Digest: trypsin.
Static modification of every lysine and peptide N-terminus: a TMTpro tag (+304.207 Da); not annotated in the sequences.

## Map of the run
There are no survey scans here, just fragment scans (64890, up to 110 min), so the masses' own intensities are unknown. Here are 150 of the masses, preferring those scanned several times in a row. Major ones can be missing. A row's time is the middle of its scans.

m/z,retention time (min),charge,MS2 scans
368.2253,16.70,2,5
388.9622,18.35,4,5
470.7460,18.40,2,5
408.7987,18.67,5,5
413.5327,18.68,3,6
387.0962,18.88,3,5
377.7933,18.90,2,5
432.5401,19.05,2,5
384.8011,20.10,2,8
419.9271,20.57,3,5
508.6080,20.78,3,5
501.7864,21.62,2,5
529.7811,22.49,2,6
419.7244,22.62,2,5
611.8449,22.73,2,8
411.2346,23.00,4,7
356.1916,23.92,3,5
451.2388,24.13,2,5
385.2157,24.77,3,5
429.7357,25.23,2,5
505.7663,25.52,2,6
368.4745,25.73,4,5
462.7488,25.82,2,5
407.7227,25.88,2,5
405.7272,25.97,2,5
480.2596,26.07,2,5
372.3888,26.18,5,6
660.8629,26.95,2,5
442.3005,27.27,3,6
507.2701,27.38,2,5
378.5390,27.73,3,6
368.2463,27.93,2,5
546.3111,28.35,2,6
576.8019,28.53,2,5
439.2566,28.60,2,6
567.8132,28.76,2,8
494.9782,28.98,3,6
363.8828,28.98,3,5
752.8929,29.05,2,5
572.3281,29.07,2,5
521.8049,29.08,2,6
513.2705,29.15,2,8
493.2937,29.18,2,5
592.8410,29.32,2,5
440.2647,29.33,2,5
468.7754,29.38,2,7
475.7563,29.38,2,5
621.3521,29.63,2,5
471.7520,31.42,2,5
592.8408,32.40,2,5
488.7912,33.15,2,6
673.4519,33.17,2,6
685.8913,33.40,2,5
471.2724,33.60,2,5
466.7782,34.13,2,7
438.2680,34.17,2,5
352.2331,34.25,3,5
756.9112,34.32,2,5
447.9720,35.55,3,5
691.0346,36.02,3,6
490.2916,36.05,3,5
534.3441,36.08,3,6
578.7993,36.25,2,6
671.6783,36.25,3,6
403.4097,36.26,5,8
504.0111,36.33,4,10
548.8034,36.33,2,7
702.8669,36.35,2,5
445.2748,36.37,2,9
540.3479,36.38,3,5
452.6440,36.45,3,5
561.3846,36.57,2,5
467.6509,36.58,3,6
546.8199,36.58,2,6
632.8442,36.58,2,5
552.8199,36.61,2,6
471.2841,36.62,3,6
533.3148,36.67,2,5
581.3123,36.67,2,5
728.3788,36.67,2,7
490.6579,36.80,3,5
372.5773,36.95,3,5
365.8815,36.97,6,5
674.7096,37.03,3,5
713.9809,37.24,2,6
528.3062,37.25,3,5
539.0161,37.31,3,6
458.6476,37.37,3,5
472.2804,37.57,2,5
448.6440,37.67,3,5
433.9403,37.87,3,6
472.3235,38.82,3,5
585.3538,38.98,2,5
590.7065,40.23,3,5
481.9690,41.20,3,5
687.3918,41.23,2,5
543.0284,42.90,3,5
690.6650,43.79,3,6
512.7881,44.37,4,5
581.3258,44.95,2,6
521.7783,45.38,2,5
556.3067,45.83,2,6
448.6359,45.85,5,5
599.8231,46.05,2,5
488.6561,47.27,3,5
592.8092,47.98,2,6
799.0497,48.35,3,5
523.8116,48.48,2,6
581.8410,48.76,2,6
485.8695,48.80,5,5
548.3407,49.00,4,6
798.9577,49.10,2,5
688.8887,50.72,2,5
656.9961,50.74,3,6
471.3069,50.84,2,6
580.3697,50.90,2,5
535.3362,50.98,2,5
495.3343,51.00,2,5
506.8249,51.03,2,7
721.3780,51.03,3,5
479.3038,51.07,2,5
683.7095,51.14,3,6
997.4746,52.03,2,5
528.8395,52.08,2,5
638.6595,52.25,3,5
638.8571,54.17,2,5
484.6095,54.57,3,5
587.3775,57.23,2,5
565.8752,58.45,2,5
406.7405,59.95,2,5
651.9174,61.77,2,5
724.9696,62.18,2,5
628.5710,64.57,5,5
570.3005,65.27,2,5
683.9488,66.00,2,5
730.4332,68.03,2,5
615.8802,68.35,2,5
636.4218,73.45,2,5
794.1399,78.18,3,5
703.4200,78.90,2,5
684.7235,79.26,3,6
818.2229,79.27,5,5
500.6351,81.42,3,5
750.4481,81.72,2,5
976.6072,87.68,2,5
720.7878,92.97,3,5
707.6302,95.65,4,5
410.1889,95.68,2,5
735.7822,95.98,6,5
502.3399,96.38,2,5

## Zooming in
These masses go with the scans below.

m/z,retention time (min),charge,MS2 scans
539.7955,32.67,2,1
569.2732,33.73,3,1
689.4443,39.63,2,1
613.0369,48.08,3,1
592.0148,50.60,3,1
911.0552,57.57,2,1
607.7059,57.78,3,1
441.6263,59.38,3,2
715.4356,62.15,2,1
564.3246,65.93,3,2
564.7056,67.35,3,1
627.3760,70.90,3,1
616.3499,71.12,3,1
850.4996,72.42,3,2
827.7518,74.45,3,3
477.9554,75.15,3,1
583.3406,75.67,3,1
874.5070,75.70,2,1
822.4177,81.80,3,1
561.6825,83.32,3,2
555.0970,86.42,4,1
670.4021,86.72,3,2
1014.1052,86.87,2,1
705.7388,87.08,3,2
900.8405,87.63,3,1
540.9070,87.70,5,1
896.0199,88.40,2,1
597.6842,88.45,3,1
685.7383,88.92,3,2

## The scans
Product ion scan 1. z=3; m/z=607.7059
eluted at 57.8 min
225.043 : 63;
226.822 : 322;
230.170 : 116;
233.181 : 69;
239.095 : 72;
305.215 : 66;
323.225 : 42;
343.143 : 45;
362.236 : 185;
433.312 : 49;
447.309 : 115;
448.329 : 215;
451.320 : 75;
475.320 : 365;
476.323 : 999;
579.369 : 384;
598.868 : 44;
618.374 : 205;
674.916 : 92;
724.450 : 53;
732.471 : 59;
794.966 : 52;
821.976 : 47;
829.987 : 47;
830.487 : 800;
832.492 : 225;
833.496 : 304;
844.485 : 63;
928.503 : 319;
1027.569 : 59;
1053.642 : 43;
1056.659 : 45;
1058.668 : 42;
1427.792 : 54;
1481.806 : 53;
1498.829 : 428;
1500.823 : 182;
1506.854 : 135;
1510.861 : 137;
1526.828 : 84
Assignment: GKVPMNIVAQR, 0.99
Peak annotations: 928.503 [y8]; 1027.569 [y9]; 362.236 [b1]; 447.309 [b3++]; 618.374 [b6++]; 674.916 [b7++]; 724.450 [b8++]; 305.215 [whole tag]

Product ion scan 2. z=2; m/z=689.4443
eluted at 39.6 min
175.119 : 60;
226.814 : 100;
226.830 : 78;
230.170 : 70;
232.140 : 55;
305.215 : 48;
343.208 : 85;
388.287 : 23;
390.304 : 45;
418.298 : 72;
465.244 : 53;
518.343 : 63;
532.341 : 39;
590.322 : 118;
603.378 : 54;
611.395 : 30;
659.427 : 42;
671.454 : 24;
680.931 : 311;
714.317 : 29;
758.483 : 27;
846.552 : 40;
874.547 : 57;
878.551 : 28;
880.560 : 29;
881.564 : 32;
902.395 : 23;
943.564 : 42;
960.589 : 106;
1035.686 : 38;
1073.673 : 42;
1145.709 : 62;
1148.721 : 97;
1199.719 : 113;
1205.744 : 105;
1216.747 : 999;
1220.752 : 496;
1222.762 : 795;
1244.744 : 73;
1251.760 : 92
Assignment: LNAKPAR, 0.98
Peak annotations: 175.119 [y1]; 343.208 [y3]; 846.552 [y5]; 960.589 [y6]; 418.298 [b1]; 532.341 [b2]; 603.378 [b3]; 1035.686 [b4]; 518.343 [b4++]; 758.483 [y4-NH3]; 943.564 [y6-NH3]; 390.304 [a1]; 680.931 [precursor-NH3++]; 305.215 [whole tag]

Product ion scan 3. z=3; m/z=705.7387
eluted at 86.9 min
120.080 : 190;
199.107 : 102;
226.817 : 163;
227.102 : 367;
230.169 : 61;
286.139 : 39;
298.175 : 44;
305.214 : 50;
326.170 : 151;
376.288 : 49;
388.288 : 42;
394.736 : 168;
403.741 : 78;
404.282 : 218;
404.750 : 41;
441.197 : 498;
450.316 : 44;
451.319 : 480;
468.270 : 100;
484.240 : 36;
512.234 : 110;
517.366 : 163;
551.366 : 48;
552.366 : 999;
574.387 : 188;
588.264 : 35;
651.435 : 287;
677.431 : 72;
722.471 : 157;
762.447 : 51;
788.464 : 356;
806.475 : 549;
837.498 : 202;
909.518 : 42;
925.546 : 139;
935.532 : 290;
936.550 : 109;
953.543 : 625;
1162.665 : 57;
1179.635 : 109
Assignment: VLGMTFPEVDAVTK, 0.99
Peak annotations: 451.319 [y1]; 552.366 [y2]; 651.435 [y3]; 722.471 [y4]; 837.498 [y5]; 1162.665 [y8]; 404.282 [b1]; 517.366 [b2]; 574.387 [b3]; 806.475 [b5]; 953.543 [b6]; 1179.635 [b8]; 788.464 [b5-H2O]; 935.532 [b6-H2O]; 376.288 [a1]; 925.546 [a6]; 199.107 [internal PE-CO]; 227.102 [internal PE]; 286.139 [internal VDA]; 326.170 [internal PEV]; 441.197 [internal PEVD]; 512.234 [internal PEVDA]; 120.080 [imm. F]; 305.214 [whole tag]

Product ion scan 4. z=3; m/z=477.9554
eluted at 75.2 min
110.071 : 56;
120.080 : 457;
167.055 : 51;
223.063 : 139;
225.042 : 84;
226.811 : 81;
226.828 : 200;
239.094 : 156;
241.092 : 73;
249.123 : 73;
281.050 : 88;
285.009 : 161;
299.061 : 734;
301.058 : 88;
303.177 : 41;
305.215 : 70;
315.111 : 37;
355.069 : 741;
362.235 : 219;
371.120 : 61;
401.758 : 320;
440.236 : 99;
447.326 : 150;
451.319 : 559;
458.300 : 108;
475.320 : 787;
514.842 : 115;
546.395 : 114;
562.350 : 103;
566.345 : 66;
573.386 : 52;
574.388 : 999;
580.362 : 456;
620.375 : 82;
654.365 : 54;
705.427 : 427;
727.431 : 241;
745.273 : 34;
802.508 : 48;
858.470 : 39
Assignment: GIVMFEK, 0.99
Peak annotations: 451.319 [y1]; 580.362 [y2]; 727.431 [y3]; 858.470 [y4]; 362.235 [b1]; 475.320 [b2]; 574.388 [b3]; 705.427 [b4]; 562.350 [y2-H2O]; 447.326 [a2]; 546.395 [a3]; 120.080 [imm. F]; 305.215 [whole tag]

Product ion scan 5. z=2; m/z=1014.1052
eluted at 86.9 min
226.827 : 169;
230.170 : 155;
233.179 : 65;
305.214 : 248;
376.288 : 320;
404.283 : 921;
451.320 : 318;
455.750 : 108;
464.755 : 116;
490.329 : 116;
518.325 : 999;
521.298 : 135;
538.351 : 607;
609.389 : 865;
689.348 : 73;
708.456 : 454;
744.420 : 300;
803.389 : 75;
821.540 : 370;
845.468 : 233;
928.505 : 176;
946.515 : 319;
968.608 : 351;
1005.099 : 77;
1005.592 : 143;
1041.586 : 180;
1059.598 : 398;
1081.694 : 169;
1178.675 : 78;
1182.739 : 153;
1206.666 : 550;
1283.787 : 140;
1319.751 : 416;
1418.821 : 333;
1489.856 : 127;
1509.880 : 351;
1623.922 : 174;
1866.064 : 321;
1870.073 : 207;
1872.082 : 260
Assignment: VNPETTLFLVASK, 0.99
Peak annotations: 451.320 [y1]; 538.351 [y2]; 609.389 [y3]; 708.456 [y4]; 821.540 [y5]; 968.608 [y6]; 1081.694 [y7]; 1182.739 [y8]; 1283.787 [y9]; 1509.880 [y11]; 1623.922 [y12]; 404.283 [b1]; 518.325 [b2]; 744.420 [b4]; 845.468 [b5]; 946.515 [b6]; 1059.598 [b7]; 1206.666 [b8]; 1319.751 [b9]; 1418.821 [b10]; 1489.856 [b11]; 928.505 [b6-H2O]; 1041.586 [b7-H2O]; 376.288 [a1]; 490.329 [a2]; 1178.675 [a8]; 1005.099 [precursor-H2O++]; 1005.592 [precursor-NH3++]; 689.348 [internal PETTLF]; 305.214 [whole tag]

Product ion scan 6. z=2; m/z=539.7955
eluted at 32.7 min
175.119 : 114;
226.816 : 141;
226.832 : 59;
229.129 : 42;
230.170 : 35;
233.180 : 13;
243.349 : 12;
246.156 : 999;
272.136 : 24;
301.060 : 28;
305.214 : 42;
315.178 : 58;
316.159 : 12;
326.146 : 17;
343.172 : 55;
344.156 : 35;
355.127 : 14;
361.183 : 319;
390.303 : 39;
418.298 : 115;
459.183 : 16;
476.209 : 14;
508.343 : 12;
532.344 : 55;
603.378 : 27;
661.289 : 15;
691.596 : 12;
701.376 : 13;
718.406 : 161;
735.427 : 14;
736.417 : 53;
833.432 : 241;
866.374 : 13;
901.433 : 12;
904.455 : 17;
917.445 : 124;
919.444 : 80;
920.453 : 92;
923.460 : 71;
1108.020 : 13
Assignment: INADN(deam)AR, 0.85 or LNADN(deam)AR, 0.10
I/L variants: identical fragment masses.
Peak annotations (best match): 175.119 [y1]; 246.156 [y2]; 361.183 [y3]; 476.209 [y4]; 661.289 [y6]; 418.298 [b1]; 532.344 [b2]; 603.378 [b3]; 718.406 [b4]; 833.432 [b5]; 229.129 [y2-NH3]; 343.172 [y3-H2O]; 344.156 [y3-NH3]; 459.183 [y4-NH3]; 701.376 [b4-NH3]; 390.303 [a1]; 305.214 [whole tag]

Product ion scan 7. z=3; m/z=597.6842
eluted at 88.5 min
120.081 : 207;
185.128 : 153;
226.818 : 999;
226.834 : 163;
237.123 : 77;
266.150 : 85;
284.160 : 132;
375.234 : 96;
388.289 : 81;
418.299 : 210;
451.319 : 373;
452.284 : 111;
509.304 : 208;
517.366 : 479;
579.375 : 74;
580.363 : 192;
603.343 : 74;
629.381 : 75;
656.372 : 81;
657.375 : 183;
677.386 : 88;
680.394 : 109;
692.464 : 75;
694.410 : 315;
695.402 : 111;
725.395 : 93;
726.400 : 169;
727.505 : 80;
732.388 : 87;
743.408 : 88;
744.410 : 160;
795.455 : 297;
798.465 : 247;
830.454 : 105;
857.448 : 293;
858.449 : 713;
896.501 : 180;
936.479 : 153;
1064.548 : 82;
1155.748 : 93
Assignment: LVPLQGFELDSLR, 0.99
Peak annotations: 375.234 [y3]; 603.343 [y5]; 732.388 [y6]; 936.479 [y8]; 1064.548 [y9]; 418.299 [b1]; 517.366 [b2]; 727.505 [b4]; 237.123 [y4-NH3++]; 120.081 [imm. F]

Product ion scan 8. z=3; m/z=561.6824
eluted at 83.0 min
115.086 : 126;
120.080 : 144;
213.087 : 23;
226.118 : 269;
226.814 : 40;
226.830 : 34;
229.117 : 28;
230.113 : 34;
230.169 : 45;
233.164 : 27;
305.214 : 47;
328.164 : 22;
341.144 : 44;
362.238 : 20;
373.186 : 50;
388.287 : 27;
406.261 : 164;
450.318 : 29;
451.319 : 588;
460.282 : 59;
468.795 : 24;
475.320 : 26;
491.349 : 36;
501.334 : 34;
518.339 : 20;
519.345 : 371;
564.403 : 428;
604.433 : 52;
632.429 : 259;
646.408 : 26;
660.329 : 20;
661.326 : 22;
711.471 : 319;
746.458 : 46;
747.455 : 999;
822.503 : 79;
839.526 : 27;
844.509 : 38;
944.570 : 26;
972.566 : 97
Assignment: TLIDPQFLK, 0.99
Peak annotations: 451.319 [y1]; 564.403 [y2]; 711.471 [y3]; 839.526 [y4]; 468.795 [y5++]; 406.261 [b1]; 519.345 [b2]; 632.429 [b3]; 747.455 [b4]; 844.509 [b5]; 972.566 [b6]; 822.503 [y4-NH3]; 460.282 [y5-NH3++]; 501.334 [b2-H2O]; 491.349 [a2]; 604.433 [a3]; 944.570 [a6]; 213.087 [internal DP]; 226.118 [internal PQ]; 229.117 [internal ID]; 341.144 [internal DPQ]; 373.186 [internal PQF]; 120.080 [imm. F]; 305.214 [whole tag]

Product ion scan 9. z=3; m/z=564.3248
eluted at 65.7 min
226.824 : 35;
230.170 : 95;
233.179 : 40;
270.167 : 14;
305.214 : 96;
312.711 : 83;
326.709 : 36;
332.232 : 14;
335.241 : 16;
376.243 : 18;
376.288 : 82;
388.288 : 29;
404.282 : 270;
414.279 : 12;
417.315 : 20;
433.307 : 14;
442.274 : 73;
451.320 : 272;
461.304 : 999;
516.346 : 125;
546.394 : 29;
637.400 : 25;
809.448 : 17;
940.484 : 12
Assignment: HPLVMGN(deam)WK, 0.95
Peak annotations: 451.320 [y1]; 637.400 [y2]; 809.448 [y4]; 940.484 [y5]; 442.274 [b1]; 270.167 [b2++]; 326.709 [b3++]; 376.243 [b4++]; 433.307 [y1-H2O]; 414.279 [a1]; 305.214 [whole tag]

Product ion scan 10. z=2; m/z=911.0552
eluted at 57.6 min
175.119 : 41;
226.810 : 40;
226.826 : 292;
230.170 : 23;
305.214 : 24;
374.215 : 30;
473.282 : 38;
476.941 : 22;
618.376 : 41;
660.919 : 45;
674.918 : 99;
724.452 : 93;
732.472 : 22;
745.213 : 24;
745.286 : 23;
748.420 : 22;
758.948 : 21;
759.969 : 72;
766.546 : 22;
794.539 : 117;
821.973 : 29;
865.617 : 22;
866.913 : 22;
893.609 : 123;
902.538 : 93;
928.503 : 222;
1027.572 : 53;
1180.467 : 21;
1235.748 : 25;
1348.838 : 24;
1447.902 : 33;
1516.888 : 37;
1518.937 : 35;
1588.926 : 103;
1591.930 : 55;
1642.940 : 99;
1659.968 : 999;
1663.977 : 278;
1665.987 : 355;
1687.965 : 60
The same neutral mass as scan 1, at another charge and at about the same time. Shared peaks include scan 1's b6++, b7++, b8++, y8 and y9.
Assignment: GKVPMNIVAQR, 0.99
Peak annotations: 175.119 [y1]; 374.215 [y3]; 473.282 [y4]; 928.503 [y8]; 1027.572 [y9]; 794.539 [b2]; 893.609 [b3]; 1235.748 [b6]; 618.376 [b6++]; 1348.838 [b7]; 674.918 [b7++]; 1447.902 [b8]; 724.452 [b8++]; 1518.937 [b9]; 759.969 [b9++]; 766.546 [a2]; 865.617 [a3]; 902.538 [precursor-NH3++]; 305.214 [whole tag]

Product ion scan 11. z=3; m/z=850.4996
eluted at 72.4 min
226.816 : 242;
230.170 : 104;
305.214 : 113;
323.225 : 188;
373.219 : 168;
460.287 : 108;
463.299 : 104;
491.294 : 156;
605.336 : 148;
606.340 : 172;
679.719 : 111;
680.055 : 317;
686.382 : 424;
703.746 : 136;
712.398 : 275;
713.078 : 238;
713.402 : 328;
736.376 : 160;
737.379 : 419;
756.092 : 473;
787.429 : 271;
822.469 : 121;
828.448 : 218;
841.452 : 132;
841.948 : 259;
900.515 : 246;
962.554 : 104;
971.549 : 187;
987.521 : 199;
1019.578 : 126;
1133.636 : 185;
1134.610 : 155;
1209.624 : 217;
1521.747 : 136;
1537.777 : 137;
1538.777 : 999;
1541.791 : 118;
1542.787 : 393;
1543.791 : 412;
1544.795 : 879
Assignment: unknown

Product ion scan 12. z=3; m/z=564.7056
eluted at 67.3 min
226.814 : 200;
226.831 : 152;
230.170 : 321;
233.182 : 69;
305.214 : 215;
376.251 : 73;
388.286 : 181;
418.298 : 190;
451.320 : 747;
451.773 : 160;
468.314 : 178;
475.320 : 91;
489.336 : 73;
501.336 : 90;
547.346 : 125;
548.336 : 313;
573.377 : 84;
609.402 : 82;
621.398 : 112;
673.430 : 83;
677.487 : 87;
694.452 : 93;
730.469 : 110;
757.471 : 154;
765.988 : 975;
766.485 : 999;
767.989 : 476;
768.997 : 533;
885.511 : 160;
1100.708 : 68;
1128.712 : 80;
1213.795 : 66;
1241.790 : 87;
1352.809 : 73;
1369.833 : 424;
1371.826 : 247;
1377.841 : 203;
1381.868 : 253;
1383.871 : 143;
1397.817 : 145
Assignment: ALRQELLLK, 0.99
Peak annotations: 451.320 [y1]; 677.487 [y3]; 376.251 [b1]; 489.336 [b2]; 451.773 [b5++]; 1128.712 [b7]; 1241.790 [b8]; 621.398 [b8++]; 885.511 [b5-NH3]; 1100.708 [a7]; 1213.795 [a8]; 305.214 [whole tag]

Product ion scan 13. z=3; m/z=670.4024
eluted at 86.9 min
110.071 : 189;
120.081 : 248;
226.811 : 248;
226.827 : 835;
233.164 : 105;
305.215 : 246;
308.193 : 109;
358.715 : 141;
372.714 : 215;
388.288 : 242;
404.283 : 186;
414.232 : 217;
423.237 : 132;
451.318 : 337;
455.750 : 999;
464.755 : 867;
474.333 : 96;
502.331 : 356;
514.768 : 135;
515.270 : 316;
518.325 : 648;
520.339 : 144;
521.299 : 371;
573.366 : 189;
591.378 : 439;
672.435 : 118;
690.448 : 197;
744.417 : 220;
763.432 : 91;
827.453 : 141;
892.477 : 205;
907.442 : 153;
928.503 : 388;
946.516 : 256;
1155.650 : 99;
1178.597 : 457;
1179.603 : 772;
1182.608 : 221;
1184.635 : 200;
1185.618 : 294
Compared with scan 5, the neutral mass is about 18.01 Da lighter. Shared peaks include scan 5's b1, b2, b4, b6 and y1. Shifted by that mass: scan 5's y2 to 520.339, y3 to 591.378, y4 to 690.448.
Assignment: VNPETTLFLVAS(-h2o)K, 0.90
Peak annotations: 451.318 [y1]; 520.339 [y2]; 591.378 [y3]; 690.448 [y4]; 404.283 [b1]; 518.325 [b2]; 744.417 [b4]; 946.516 [b6]; 502.331 [y2-H2O]; 573.366 [y3-H2O]; 672.435 [y4-H2O]; 827.453 [b5-H2O]; 928.503 [b6-H2O]; 120.081 [imm. F]; 305.215 [whole tag]

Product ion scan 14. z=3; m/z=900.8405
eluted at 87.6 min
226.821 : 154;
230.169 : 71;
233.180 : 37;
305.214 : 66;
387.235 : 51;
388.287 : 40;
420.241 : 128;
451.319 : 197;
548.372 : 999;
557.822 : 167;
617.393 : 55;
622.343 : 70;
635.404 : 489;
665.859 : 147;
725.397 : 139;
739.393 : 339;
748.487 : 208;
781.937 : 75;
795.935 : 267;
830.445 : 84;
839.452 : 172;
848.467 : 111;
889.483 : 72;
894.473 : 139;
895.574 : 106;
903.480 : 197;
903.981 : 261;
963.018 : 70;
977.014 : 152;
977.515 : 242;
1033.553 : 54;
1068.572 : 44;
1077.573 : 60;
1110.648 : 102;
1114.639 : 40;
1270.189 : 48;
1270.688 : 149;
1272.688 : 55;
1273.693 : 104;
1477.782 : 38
Assignment: DFKDESFISQFLSPK, 0.99
Peak annotations: 451.319 [y1]; 548.372 [y2]; 635.404 [y3]; 748.487 [y4]; 1110.648 [y7]; 420.241 [b1]; 1114.639 [b4]; 557.822 [b4++]; 622.343 [b5++]; 665.859 [b6++]; 1477.782 [b7]; 739.393 [b7++]; 795.935 [b8++]; 839.452 [b9++]; 903.480 [b10++]; 977.014 [b11++]; 1033.553 [b12++]; 617.393 [y3-H2O]; 830.445 [b9-H2O++]; 894.473 [b10-H2O++]; 305.214 [whole tag]; 903.981 [b10++ 13C]; 977.515 [b11++ 13C]

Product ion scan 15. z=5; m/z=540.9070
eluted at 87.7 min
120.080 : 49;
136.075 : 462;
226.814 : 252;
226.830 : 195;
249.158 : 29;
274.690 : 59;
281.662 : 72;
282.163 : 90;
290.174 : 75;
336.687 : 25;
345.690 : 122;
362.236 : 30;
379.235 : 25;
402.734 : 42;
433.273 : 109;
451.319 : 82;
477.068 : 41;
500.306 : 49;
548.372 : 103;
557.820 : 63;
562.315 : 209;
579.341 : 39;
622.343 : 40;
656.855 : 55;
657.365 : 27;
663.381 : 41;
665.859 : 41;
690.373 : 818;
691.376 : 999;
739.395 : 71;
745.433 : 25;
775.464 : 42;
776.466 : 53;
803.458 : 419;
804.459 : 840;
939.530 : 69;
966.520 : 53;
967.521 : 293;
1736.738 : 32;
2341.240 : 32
Same neutral mass as scan 14, in a different charge state and at about the same time. The peaks in common include that scan's b4++, b5++, b6++, b7++, y1 and y2.
Assignment: DFKDESFISQFLSPK, 0.90
Peak annotations: 451.319 [y1]; 548.372 [y2]; 274.690 [y2++]; 500.306 [b3++]; 557.820 [b4++]; 622.343 [b5++]; 665.859 [b6++]; 739.395 [b7++]; 656.855 [b6-H2O++]; 120.080 [imm. F]

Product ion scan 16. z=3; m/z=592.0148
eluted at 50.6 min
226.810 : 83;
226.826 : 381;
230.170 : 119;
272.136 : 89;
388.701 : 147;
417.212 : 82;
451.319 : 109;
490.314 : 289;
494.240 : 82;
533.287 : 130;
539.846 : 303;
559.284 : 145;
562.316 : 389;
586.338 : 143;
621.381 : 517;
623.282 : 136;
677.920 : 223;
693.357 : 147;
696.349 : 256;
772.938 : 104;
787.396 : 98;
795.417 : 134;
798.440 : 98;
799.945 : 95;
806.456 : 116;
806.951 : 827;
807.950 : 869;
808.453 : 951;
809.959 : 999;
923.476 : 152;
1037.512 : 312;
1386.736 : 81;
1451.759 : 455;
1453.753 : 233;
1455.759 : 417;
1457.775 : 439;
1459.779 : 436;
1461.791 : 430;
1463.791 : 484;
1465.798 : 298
Assignment: KNQVYLMNR, 0.99
Peak annotations: 533.287 [y4]; 696.349 [y5]; 795.417 [y6]; 923.476 [y7]; 1037.512 [y8]; 490.314 [b3++]; 539.846 [b4++]; 621.381 [b5++]; 677.920 [b6++]; 272.136 [y2-NH3]; 586.338 [precursor-NH3+++]

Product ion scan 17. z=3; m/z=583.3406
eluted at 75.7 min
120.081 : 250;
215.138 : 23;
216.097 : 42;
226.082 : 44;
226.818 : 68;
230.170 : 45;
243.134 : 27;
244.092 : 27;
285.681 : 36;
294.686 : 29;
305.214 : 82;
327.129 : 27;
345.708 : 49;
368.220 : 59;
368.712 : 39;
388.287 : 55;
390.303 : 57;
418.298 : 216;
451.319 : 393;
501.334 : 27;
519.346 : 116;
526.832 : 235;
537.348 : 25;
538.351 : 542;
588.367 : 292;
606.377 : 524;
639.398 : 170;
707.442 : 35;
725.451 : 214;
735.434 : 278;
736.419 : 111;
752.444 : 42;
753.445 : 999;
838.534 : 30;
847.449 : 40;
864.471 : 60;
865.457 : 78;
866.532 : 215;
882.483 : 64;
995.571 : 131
Assignment: ITSFIENTSK, 0.99
Peak annotations: 451.319 [y1]; 538.351 [y2]; 639.398 [y3]; 882.483 [y5]; 418.298 [b1]; 519.346 [b2]; 606.377 [b3]; 753.445 [b4]; 866.532 [b5]; 995.571 [b6]; 736.419 [y4-NH3]; 368.220 [y4-H2O++]; 368.712 [y4-NH3++]; 864.471 [y5-H2O]; 865.457 [y5-NH3]; 501.334 [b2-H2O]; 588.367 [b3-H2O]; 735.434 [b4-H2O]; 390.303 [a1]; 725.451 [a4]; 838.534 [a5]; 215.138 [internal IE-CO]; 216.097 [internal NT]; 226.082 [internal EN-H2O]; 243.134 [internal IE]; 244.092 [internal EN]; 120.081 [imm. F]; 305.214 [whole tag]

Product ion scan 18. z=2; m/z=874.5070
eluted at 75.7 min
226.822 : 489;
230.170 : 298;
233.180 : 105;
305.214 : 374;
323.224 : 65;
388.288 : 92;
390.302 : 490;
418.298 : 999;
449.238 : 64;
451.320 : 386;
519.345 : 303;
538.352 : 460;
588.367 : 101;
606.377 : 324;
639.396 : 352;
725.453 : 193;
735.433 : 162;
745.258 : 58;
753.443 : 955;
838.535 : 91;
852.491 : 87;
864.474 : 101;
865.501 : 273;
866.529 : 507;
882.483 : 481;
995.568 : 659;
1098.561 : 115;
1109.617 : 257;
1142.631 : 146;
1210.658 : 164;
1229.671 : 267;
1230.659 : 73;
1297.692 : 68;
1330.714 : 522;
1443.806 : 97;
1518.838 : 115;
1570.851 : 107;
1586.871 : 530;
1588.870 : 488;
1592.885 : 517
The same neutral mass as scan 17, at another charge and at about the same time. Recurring here: scan 17's b3, b4, b5, b6, y1, y2, y3 and y5.
Assignment: ITSFIENTSK, 0.99
Peak annotations: 451.320 [y1]; 538.352 [y2]; 639.396 [y3]; 882.483 [y5]; 1142.631 [y7]; 1229.671 [y8]; 1330.714 [y9]; 418.298 [b1]; 519.345 [b2]; 606.377 [b3]; 753.443 [b4]; 866.529 [b5]; 995.568 [b6]; 1109.617 [b7]; 1210.658 [b8]; 1297.692 [b9]; 864.474 [y5-H2O]; 588.367 [b3-H2O]; 735.433 [b4-H2O]; 390.302 [a1]; 725.453 [a4]; 838.535 [a5]; 865.501 [precursor-H2O++]; 449.238 [internal TSFI]; 305.214 [whole tag]

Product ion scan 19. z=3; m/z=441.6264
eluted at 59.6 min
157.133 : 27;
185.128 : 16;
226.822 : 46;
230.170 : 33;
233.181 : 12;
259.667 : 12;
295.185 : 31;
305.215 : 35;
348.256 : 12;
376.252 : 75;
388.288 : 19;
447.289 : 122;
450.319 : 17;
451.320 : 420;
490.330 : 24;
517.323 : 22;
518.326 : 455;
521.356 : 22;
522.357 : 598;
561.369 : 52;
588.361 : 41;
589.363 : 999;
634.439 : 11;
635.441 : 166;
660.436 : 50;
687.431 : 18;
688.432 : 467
Assignment: AAAAVLAK, 0.99
Peak annotations: 451.320 [y1]; 522.357 [y2]; 635.441 [y3]; 376.252 [b1]; 447.289 [b2]; 518.326 [b3]; 589.363 [b4]; 688.432 [b5]; 348.256 [a1]; 490.330 [a3]; 561.369 [a4]; 660.436 [a5]; 157.133 [internal LA-CO]; 185.128 [internal LA]; 305.215 [whole tag]

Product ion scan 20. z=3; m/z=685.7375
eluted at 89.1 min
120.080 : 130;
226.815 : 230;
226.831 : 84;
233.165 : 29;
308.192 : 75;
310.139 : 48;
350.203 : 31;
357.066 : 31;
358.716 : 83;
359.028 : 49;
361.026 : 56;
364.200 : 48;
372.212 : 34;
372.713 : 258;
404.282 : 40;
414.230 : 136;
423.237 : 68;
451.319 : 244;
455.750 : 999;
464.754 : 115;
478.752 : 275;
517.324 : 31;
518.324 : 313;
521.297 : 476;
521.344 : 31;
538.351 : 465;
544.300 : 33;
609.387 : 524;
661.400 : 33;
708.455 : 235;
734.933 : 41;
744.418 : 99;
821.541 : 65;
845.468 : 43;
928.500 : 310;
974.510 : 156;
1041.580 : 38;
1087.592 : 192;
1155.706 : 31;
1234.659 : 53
Compared with scan 5, the neutral mass is about 27.99 Da heavier. The peaks in common include scan 5's b2, b4, b5, y1, y2, y3, y4 and y5. Shifted by that mass: that scan's b6 to 974.510, b7 to 1087.592, b8 to 1234.659.
Assignment: VNPETT(fo)LFLVASK, 0.90
Peak annotations: 451.319 [y1]; 538.351 [y2]; 609.387 [y3]; 708.455 [y4]; 821.541 [y5]; 404.282 [b1]; 518.324 [b2]; 744.418 [b4]; 845.468 [b5]; 974.510 [b6]; 1087.592 [b7]; 1234.659 [b8]; 120.080 [imm. F]

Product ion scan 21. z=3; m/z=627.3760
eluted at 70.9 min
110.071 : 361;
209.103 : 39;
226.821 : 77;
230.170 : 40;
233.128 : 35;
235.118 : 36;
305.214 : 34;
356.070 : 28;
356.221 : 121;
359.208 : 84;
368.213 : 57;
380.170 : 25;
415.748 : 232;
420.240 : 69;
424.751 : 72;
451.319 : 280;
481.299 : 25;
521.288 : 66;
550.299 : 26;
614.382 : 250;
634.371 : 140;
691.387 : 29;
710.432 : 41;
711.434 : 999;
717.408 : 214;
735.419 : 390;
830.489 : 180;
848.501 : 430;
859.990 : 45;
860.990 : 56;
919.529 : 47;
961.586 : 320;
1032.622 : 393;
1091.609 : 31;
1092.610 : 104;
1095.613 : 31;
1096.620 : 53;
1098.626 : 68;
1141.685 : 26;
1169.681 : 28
Assignment: DTLTILAHPYK, 0.99
Peak annotations: 451.319 [y1]; 614.382 [y2]; 711.434 [y3]; 356.221 [y3++]; 424.751 [y4++]; 919.529 [y5]; 420.240 [b1]; 521.288 [b2]; 634.371 [b3]; 735.419 [b4]; 848.501 [b5]; 961.586 [b6]; 1032.622 [b7]; 1169.681 [b8]; 717.408 [b4-H2O]; 830.489 [b5-H2O]; 1141.685 [a8]; 209.103 [internal AH]; 235.118 [internal HP]; 110.071 [imm. H]; 305.214 [whole tag]

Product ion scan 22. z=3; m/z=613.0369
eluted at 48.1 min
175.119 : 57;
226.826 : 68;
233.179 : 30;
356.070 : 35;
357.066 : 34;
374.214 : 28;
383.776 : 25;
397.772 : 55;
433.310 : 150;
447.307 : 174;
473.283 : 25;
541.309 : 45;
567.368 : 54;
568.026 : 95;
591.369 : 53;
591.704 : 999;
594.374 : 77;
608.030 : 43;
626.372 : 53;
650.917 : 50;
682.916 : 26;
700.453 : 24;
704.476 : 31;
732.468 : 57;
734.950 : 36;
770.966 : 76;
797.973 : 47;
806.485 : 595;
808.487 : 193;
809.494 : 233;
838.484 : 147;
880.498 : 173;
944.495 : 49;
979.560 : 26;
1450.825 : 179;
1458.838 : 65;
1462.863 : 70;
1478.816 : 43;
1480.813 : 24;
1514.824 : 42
Compared with scan 1, the neutral mass is about 15.99 Da heavier. Shared peaks include scan 1's b3++. Moved by the same mass, divided by the ion's charge: scan 1's b6++ to 626.372, b7++ to 682.916, y8 to 944.495.
Assignment: GKVPM(ox)NIVAQR, 0.90
Peak annotations: 175.119 [y1]; 374.214 [y3]; 473.283 [y4]; 944.495 [y8]; 397.772 [b2++]; 447.307 [b3++]; 626.372 [b6++]; 682.916 [b7++]; 880.498 [y8-CH4SO]; 1458.838 [y10-NH3]; 591.704 [precursor-CH4SO+++]

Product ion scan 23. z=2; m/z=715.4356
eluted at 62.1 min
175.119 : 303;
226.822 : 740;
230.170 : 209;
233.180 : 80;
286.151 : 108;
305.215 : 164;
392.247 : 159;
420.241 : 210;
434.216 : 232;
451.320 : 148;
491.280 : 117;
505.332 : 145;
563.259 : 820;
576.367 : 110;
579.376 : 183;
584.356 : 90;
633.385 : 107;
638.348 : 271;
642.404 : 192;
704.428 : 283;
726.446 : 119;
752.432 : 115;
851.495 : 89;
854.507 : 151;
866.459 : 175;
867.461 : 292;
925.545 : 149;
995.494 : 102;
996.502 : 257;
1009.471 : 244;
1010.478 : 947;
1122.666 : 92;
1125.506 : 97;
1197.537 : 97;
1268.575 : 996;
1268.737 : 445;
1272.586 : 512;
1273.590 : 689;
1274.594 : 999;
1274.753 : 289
Assignment: SLAGAFKQ, 0.90
Peak annotations: 579.376 [y2]; 726.446 [y3]; 854.507 [y5]; 925.545 [y6]; 392.247 [b1]; 505.332 [b2]; 576.367 [b3]; 633.385 [b4]; 704.428 [b5]; 851.495 [b6]; 642.404 [b7++]; 305.215 [whole tag]
Likely interfering peptide: DAFIDEMQR, 2+, precursor 714.86. Ions: 175.119 [y1]; 434.216 [y3]; 491.280 [b2]; 563.259 [y4]; 638.348 [b3]; 866.459 [b5]

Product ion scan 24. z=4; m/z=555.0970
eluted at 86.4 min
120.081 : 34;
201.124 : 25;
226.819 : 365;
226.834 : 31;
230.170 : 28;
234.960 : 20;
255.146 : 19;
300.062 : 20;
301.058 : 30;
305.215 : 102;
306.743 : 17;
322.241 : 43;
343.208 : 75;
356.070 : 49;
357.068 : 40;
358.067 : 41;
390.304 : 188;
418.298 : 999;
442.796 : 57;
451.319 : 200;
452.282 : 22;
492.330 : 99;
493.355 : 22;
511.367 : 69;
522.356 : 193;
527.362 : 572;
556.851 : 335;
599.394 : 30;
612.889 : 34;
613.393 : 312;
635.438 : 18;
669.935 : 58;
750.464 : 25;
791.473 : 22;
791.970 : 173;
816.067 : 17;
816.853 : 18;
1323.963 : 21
Assignment: FKVELIEDLAK, 0.99
Peak annotations: 451.319 [y1]; 522.356 [y2]; 635.438 [y3]; 750.464 [y4]; 452.282 [b1]; 442.796 [b2++]; 492.330 [b3++]; 556.851 [b4++]; 613.393 [b5++]; 669.935 [b6++]; 791.970 [b8++]; 120.081 [imm. F]; 305.215 [whole tag]

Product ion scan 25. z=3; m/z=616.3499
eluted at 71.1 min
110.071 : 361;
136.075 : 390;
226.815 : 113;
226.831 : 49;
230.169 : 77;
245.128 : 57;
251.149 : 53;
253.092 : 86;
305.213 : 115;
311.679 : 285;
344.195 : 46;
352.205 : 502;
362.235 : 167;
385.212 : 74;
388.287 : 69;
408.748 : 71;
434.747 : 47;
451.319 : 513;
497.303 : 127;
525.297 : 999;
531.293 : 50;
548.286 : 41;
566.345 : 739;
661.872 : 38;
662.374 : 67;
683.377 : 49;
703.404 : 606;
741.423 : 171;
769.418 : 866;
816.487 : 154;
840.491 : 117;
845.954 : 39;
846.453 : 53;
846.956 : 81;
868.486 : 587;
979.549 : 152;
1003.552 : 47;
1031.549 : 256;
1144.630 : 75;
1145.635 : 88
Assignment: GYPFVYLHDK, 0.99
Peak annotations: 451.319 [y1]; 566.345 [y2]; 703.404 [y3]; 352.205 [y3++]; 816.487 [y4]; 408.748 [y4++]; 979.549 [y5]; 661.872 [y8++]; 362.235 [b1]; 525.297 [b2]; 769.418 [b4]; 868.486 [b5]; 1031.549 [b6]; 1144.630 [b7]; 497.303 [a2]; 741.423 [a4]; 840.491 [a5]; 1003.552 [a6]; 245.128 [internal PF]; 251.149 [internal LH]; 253.092 [internal HD]; 344.195 [internal PFV]; 110.071 [imm. H]; 136.075 [imm. Y]; 305.213 [whole tag]; 1145.635 [b7 13C]

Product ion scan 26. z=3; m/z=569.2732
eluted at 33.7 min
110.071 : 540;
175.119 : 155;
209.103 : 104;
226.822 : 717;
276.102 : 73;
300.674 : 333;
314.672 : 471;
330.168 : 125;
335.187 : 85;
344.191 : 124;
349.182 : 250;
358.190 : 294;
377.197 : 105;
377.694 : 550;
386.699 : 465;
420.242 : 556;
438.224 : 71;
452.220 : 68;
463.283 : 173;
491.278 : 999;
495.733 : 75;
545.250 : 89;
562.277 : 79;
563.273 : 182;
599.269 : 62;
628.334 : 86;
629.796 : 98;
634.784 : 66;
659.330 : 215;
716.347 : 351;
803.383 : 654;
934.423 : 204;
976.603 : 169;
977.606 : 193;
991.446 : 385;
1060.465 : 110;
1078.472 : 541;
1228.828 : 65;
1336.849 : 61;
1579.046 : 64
Assignment: DAHSGMSGPNAAMR, 0.99
Peak annotations: 175.119 [y1]; 377.197 [y3]; 562.277 [y5]; 659.330 [y6]; 330.168 [y6++]; 716.347 [y7]; 803.383 [y8]; 934.423 [y9]; 991.446 [y10]; 1078.472 [y11]; 420.242 [b1]; 491.278 [b2]; 628.334 [b3]; 314.672 [b3++]; 358.190 [b4++]; 386.699 [b5++]; 452.220 [b6++]; 495.733 [b7++]; 629.796 [b10++]; 545.250 [y5-NH3]; 1060.465 [y11-H2O]; 599.269 [y12-H2O++]; 634.784 [y13-H2O++]; 349.182 [b4-H2O++]; 377.694 [b5-H2O++]; 463.283 [a2]; 563.273 [precursor-H2O+++]; 209.103 [internal AH]; 276.102 [internal SGM]; 110.071 [imm. H]

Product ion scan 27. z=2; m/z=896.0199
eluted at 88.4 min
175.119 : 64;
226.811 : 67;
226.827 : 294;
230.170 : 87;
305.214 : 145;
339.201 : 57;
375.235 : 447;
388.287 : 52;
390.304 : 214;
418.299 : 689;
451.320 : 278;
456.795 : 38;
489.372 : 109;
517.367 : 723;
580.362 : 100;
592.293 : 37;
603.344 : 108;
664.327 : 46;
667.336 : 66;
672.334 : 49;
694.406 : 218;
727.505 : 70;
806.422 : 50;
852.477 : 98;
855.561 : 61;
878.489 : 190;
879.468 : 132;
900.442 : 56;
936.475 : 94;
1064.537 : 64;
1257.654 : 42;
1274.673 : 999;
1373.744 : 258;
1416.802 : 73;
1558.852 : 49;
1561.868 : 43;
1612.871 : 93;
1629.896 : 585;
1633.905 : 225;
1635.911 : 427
Same neutral mass as scan 7, at another charge and at about the same time. Recurring here: that scan's b1, b2, b4, y3, y5, y8 and y9.
Assignment: LVPLQGFELDSLR, 0.99
Peak annotations: 175.119 [y1]; 375.235 [y3]; 603.344 [y5]; 936.475 [y8]; 1064.537 [y9]; 1274.673 [y11]; 1373.744 [y12]; 418.299 [b1]; 517.367 [b2]; 727.505 [b4]; 855.561 [b5]; 1416.802 [b10]; 1257.654 [y11-NH3]; 390.304 [a1]; 489.372 [a2]; 339.201 [internal PLQ]; 672.334 [internal PLQGFE]; 305.214 [whole tag]

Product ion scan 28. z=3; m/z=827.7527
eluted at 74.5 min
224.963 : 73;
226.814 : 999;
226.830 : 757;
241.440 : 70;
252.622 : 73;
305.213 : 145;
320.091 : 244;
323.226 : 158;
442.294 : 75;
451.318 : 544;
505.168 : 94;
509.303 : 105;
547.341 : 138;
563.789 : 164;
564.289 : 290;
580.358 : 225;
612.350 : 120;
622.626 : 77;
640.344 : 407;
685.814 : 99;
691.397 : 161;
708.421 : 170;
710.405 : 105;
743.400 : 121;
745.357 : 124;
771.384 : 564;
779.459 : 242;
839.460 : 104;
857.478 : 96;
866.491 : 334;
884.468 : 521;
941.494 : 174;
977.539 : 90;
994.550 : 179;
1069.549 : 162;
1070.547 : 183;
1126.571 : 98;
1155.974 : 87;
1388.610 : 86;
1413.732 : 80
Assignment: FGMMLGQGM(ox)DVQSAQEK, 0.99
Peak annotations: 451.318 [y1]; 580.358 [y2]; 708.421 [y3]; 779.459 [y4]; 866.491 [y5]; 994.550 [y6]; 509.303 [b2]; 640.344 [b3]; 771.384 [b4]; 884.468 [b5]; 941.494 [b6]; 1069.549 [b7]; 1126.571 [b8]; 691.397 [y3-NH3]; 612.350 [a3]; 320.091 [internal GM(ox)D]; 305.213 [whole tag]; 1070.547 [b7 13C]

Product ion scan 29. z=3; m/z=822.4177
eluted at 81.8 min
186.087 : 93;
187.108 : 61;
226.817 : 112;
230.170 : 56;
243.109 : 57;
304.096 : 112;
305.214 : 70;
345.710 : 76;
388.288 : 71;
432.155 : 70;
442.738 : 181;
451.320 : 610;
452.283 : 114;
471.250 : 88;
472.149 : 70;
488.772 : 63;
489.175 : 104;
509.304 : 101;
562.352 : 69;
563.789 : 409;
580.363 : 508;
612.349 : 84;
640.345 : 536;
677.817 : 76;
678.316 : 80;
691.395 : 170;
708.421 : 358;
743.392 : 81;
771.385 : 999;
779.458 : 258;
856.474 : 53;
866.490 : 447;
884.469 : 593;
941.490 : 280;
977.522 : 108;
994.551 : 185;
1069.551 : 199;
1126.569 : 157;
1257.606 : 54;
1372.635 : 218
Compared with scan 28, this peptide measures about 16.01 Da lighter. Shared peaks include that scan's b7, b8, y1, y2, y3, y4, y5 and y6.
Assignment: FGMMLGQGMDVQSAQEK, 0.99
Peak annotations: 451.320 [y1]; 580.363 [y2]; 708.421 [y3]; 779.458 [y4]; 866.490 [y5]; 994.551 [y6]; 452.283 [b1]; 509.304 [b2]; 640.345 [b3]; 771.385 [b4]; 884.469 [b5]; 941.490 [b6]; 1069.551 [b7]; 1126.569 [b8]; 1257.606 [b9]; 1372.635 [b10]; 562.352 [y2-H2O]; 691.395 [y3-NH3]; 345.710 [y3-H2O++]; 977.522 [y6-NH3]; 488.772 [y6-H2O++]; 612.349 [a3]; 743.392 [a4]; 856.474 [a5]; 186.087 [internal GQ]; 243.109 [internal GQG]; 304.096 [internal GMD]; 432.155 [internal QGMD]; 305.214 [whole tag]

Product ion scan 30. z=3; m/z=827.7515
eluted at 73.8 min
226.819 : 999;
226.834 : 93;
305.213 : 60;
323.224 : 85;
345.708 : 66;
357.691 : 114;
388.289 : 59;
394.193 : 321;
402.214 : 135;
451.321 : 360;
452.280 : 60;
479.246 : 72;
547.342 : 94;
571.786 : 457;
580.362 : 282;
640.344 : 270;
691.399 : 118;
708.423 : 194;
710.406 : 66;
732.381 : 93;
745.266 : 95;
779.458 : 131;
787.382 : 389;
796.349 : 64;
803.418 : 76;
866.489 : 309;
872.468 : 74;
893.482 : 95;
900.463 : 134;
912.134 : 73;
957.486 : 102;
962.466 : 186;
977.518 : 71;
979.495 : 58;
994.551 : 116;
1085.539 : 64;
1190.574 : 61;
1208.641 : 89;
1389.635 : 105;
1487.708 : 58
The same precursor as scan 28. A modification may sit on another residue here, which would move the fragments between the two sites. The peaks in common include scan 28's b3, y1, y2, y3, y4, y5 and y6.
Assignment: FGMM(ox)LGQGMDVQSAQEK, 0.98
Peak annotations: 451.321 [y1]; 580.362 [y2]; 708.423 [y3]; 779.458 [y4]; 866.489 [y5]; 994.551 [y6]; 1208.641 [y8]; 452.280 [b1]; 640.344 [b3]; 787.382 [b4]; 900.463 [b5]; 957.486 [b6]; 1085.539 [b7]; 1487.708 [b11]; 691.399 [y3-NH3]; 345.708 [y3-H2O++]; 977.518 [y6-NH3]; 893.482 [b6-CH4SO]; 872.468 [a5]; 305.213 [whole tag]

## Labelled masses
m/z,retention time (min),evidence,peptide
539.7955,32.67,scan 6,INADN(deam)AR
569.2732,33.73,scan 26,DAHSGMSGPNAAMR
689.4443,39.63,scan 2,LNAKPAR
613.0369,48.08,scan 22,GKVPM(ox)NIVAQR
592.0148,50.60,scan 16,KNQVYLMNR
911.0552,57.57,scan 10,GKVPMNIVAQR
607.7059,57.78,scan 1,GKVPMNIVAQR
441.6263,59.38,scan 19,AAAAVLAK
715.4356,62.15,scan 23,SLAGAFKQ
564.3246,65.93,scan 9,HPLVMGN(deam)WK
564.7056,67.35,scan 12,ALRQELLLK
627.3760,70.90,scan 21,DTLTILAHPYK
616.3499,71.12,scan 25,GYPFVYLHDK
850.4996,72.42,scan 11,unassigned
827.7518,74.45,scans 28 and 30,FGMMLGQGM(ox)DVQSAQEK
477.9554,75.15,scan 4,GIVMFEK
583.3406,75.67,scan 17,ITSFIENTSK
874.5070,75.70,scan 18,ITSFIENTSK
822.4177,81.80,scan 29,FGMMLGQGMDVQSAQEK
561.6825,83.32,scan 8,TLIDPQFLK
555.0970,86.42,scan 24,FKVELIEDLAK
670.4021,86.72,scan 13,VNPETTLFLVAS(-h2o)K
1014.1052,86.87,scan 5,VNPETTLFLVASK
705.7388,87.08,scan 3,VLGMTFPEVDAVTK
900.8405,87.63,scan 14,DFKDESFISQFLSPK
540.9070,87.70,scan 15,DFKDESFISQFLSPK
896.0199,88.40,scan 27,LVPLQGFELDSLR
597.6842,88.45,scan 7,LVPLQGFELDSLR
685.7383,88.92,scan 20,VNPETT(fo)LFLVASK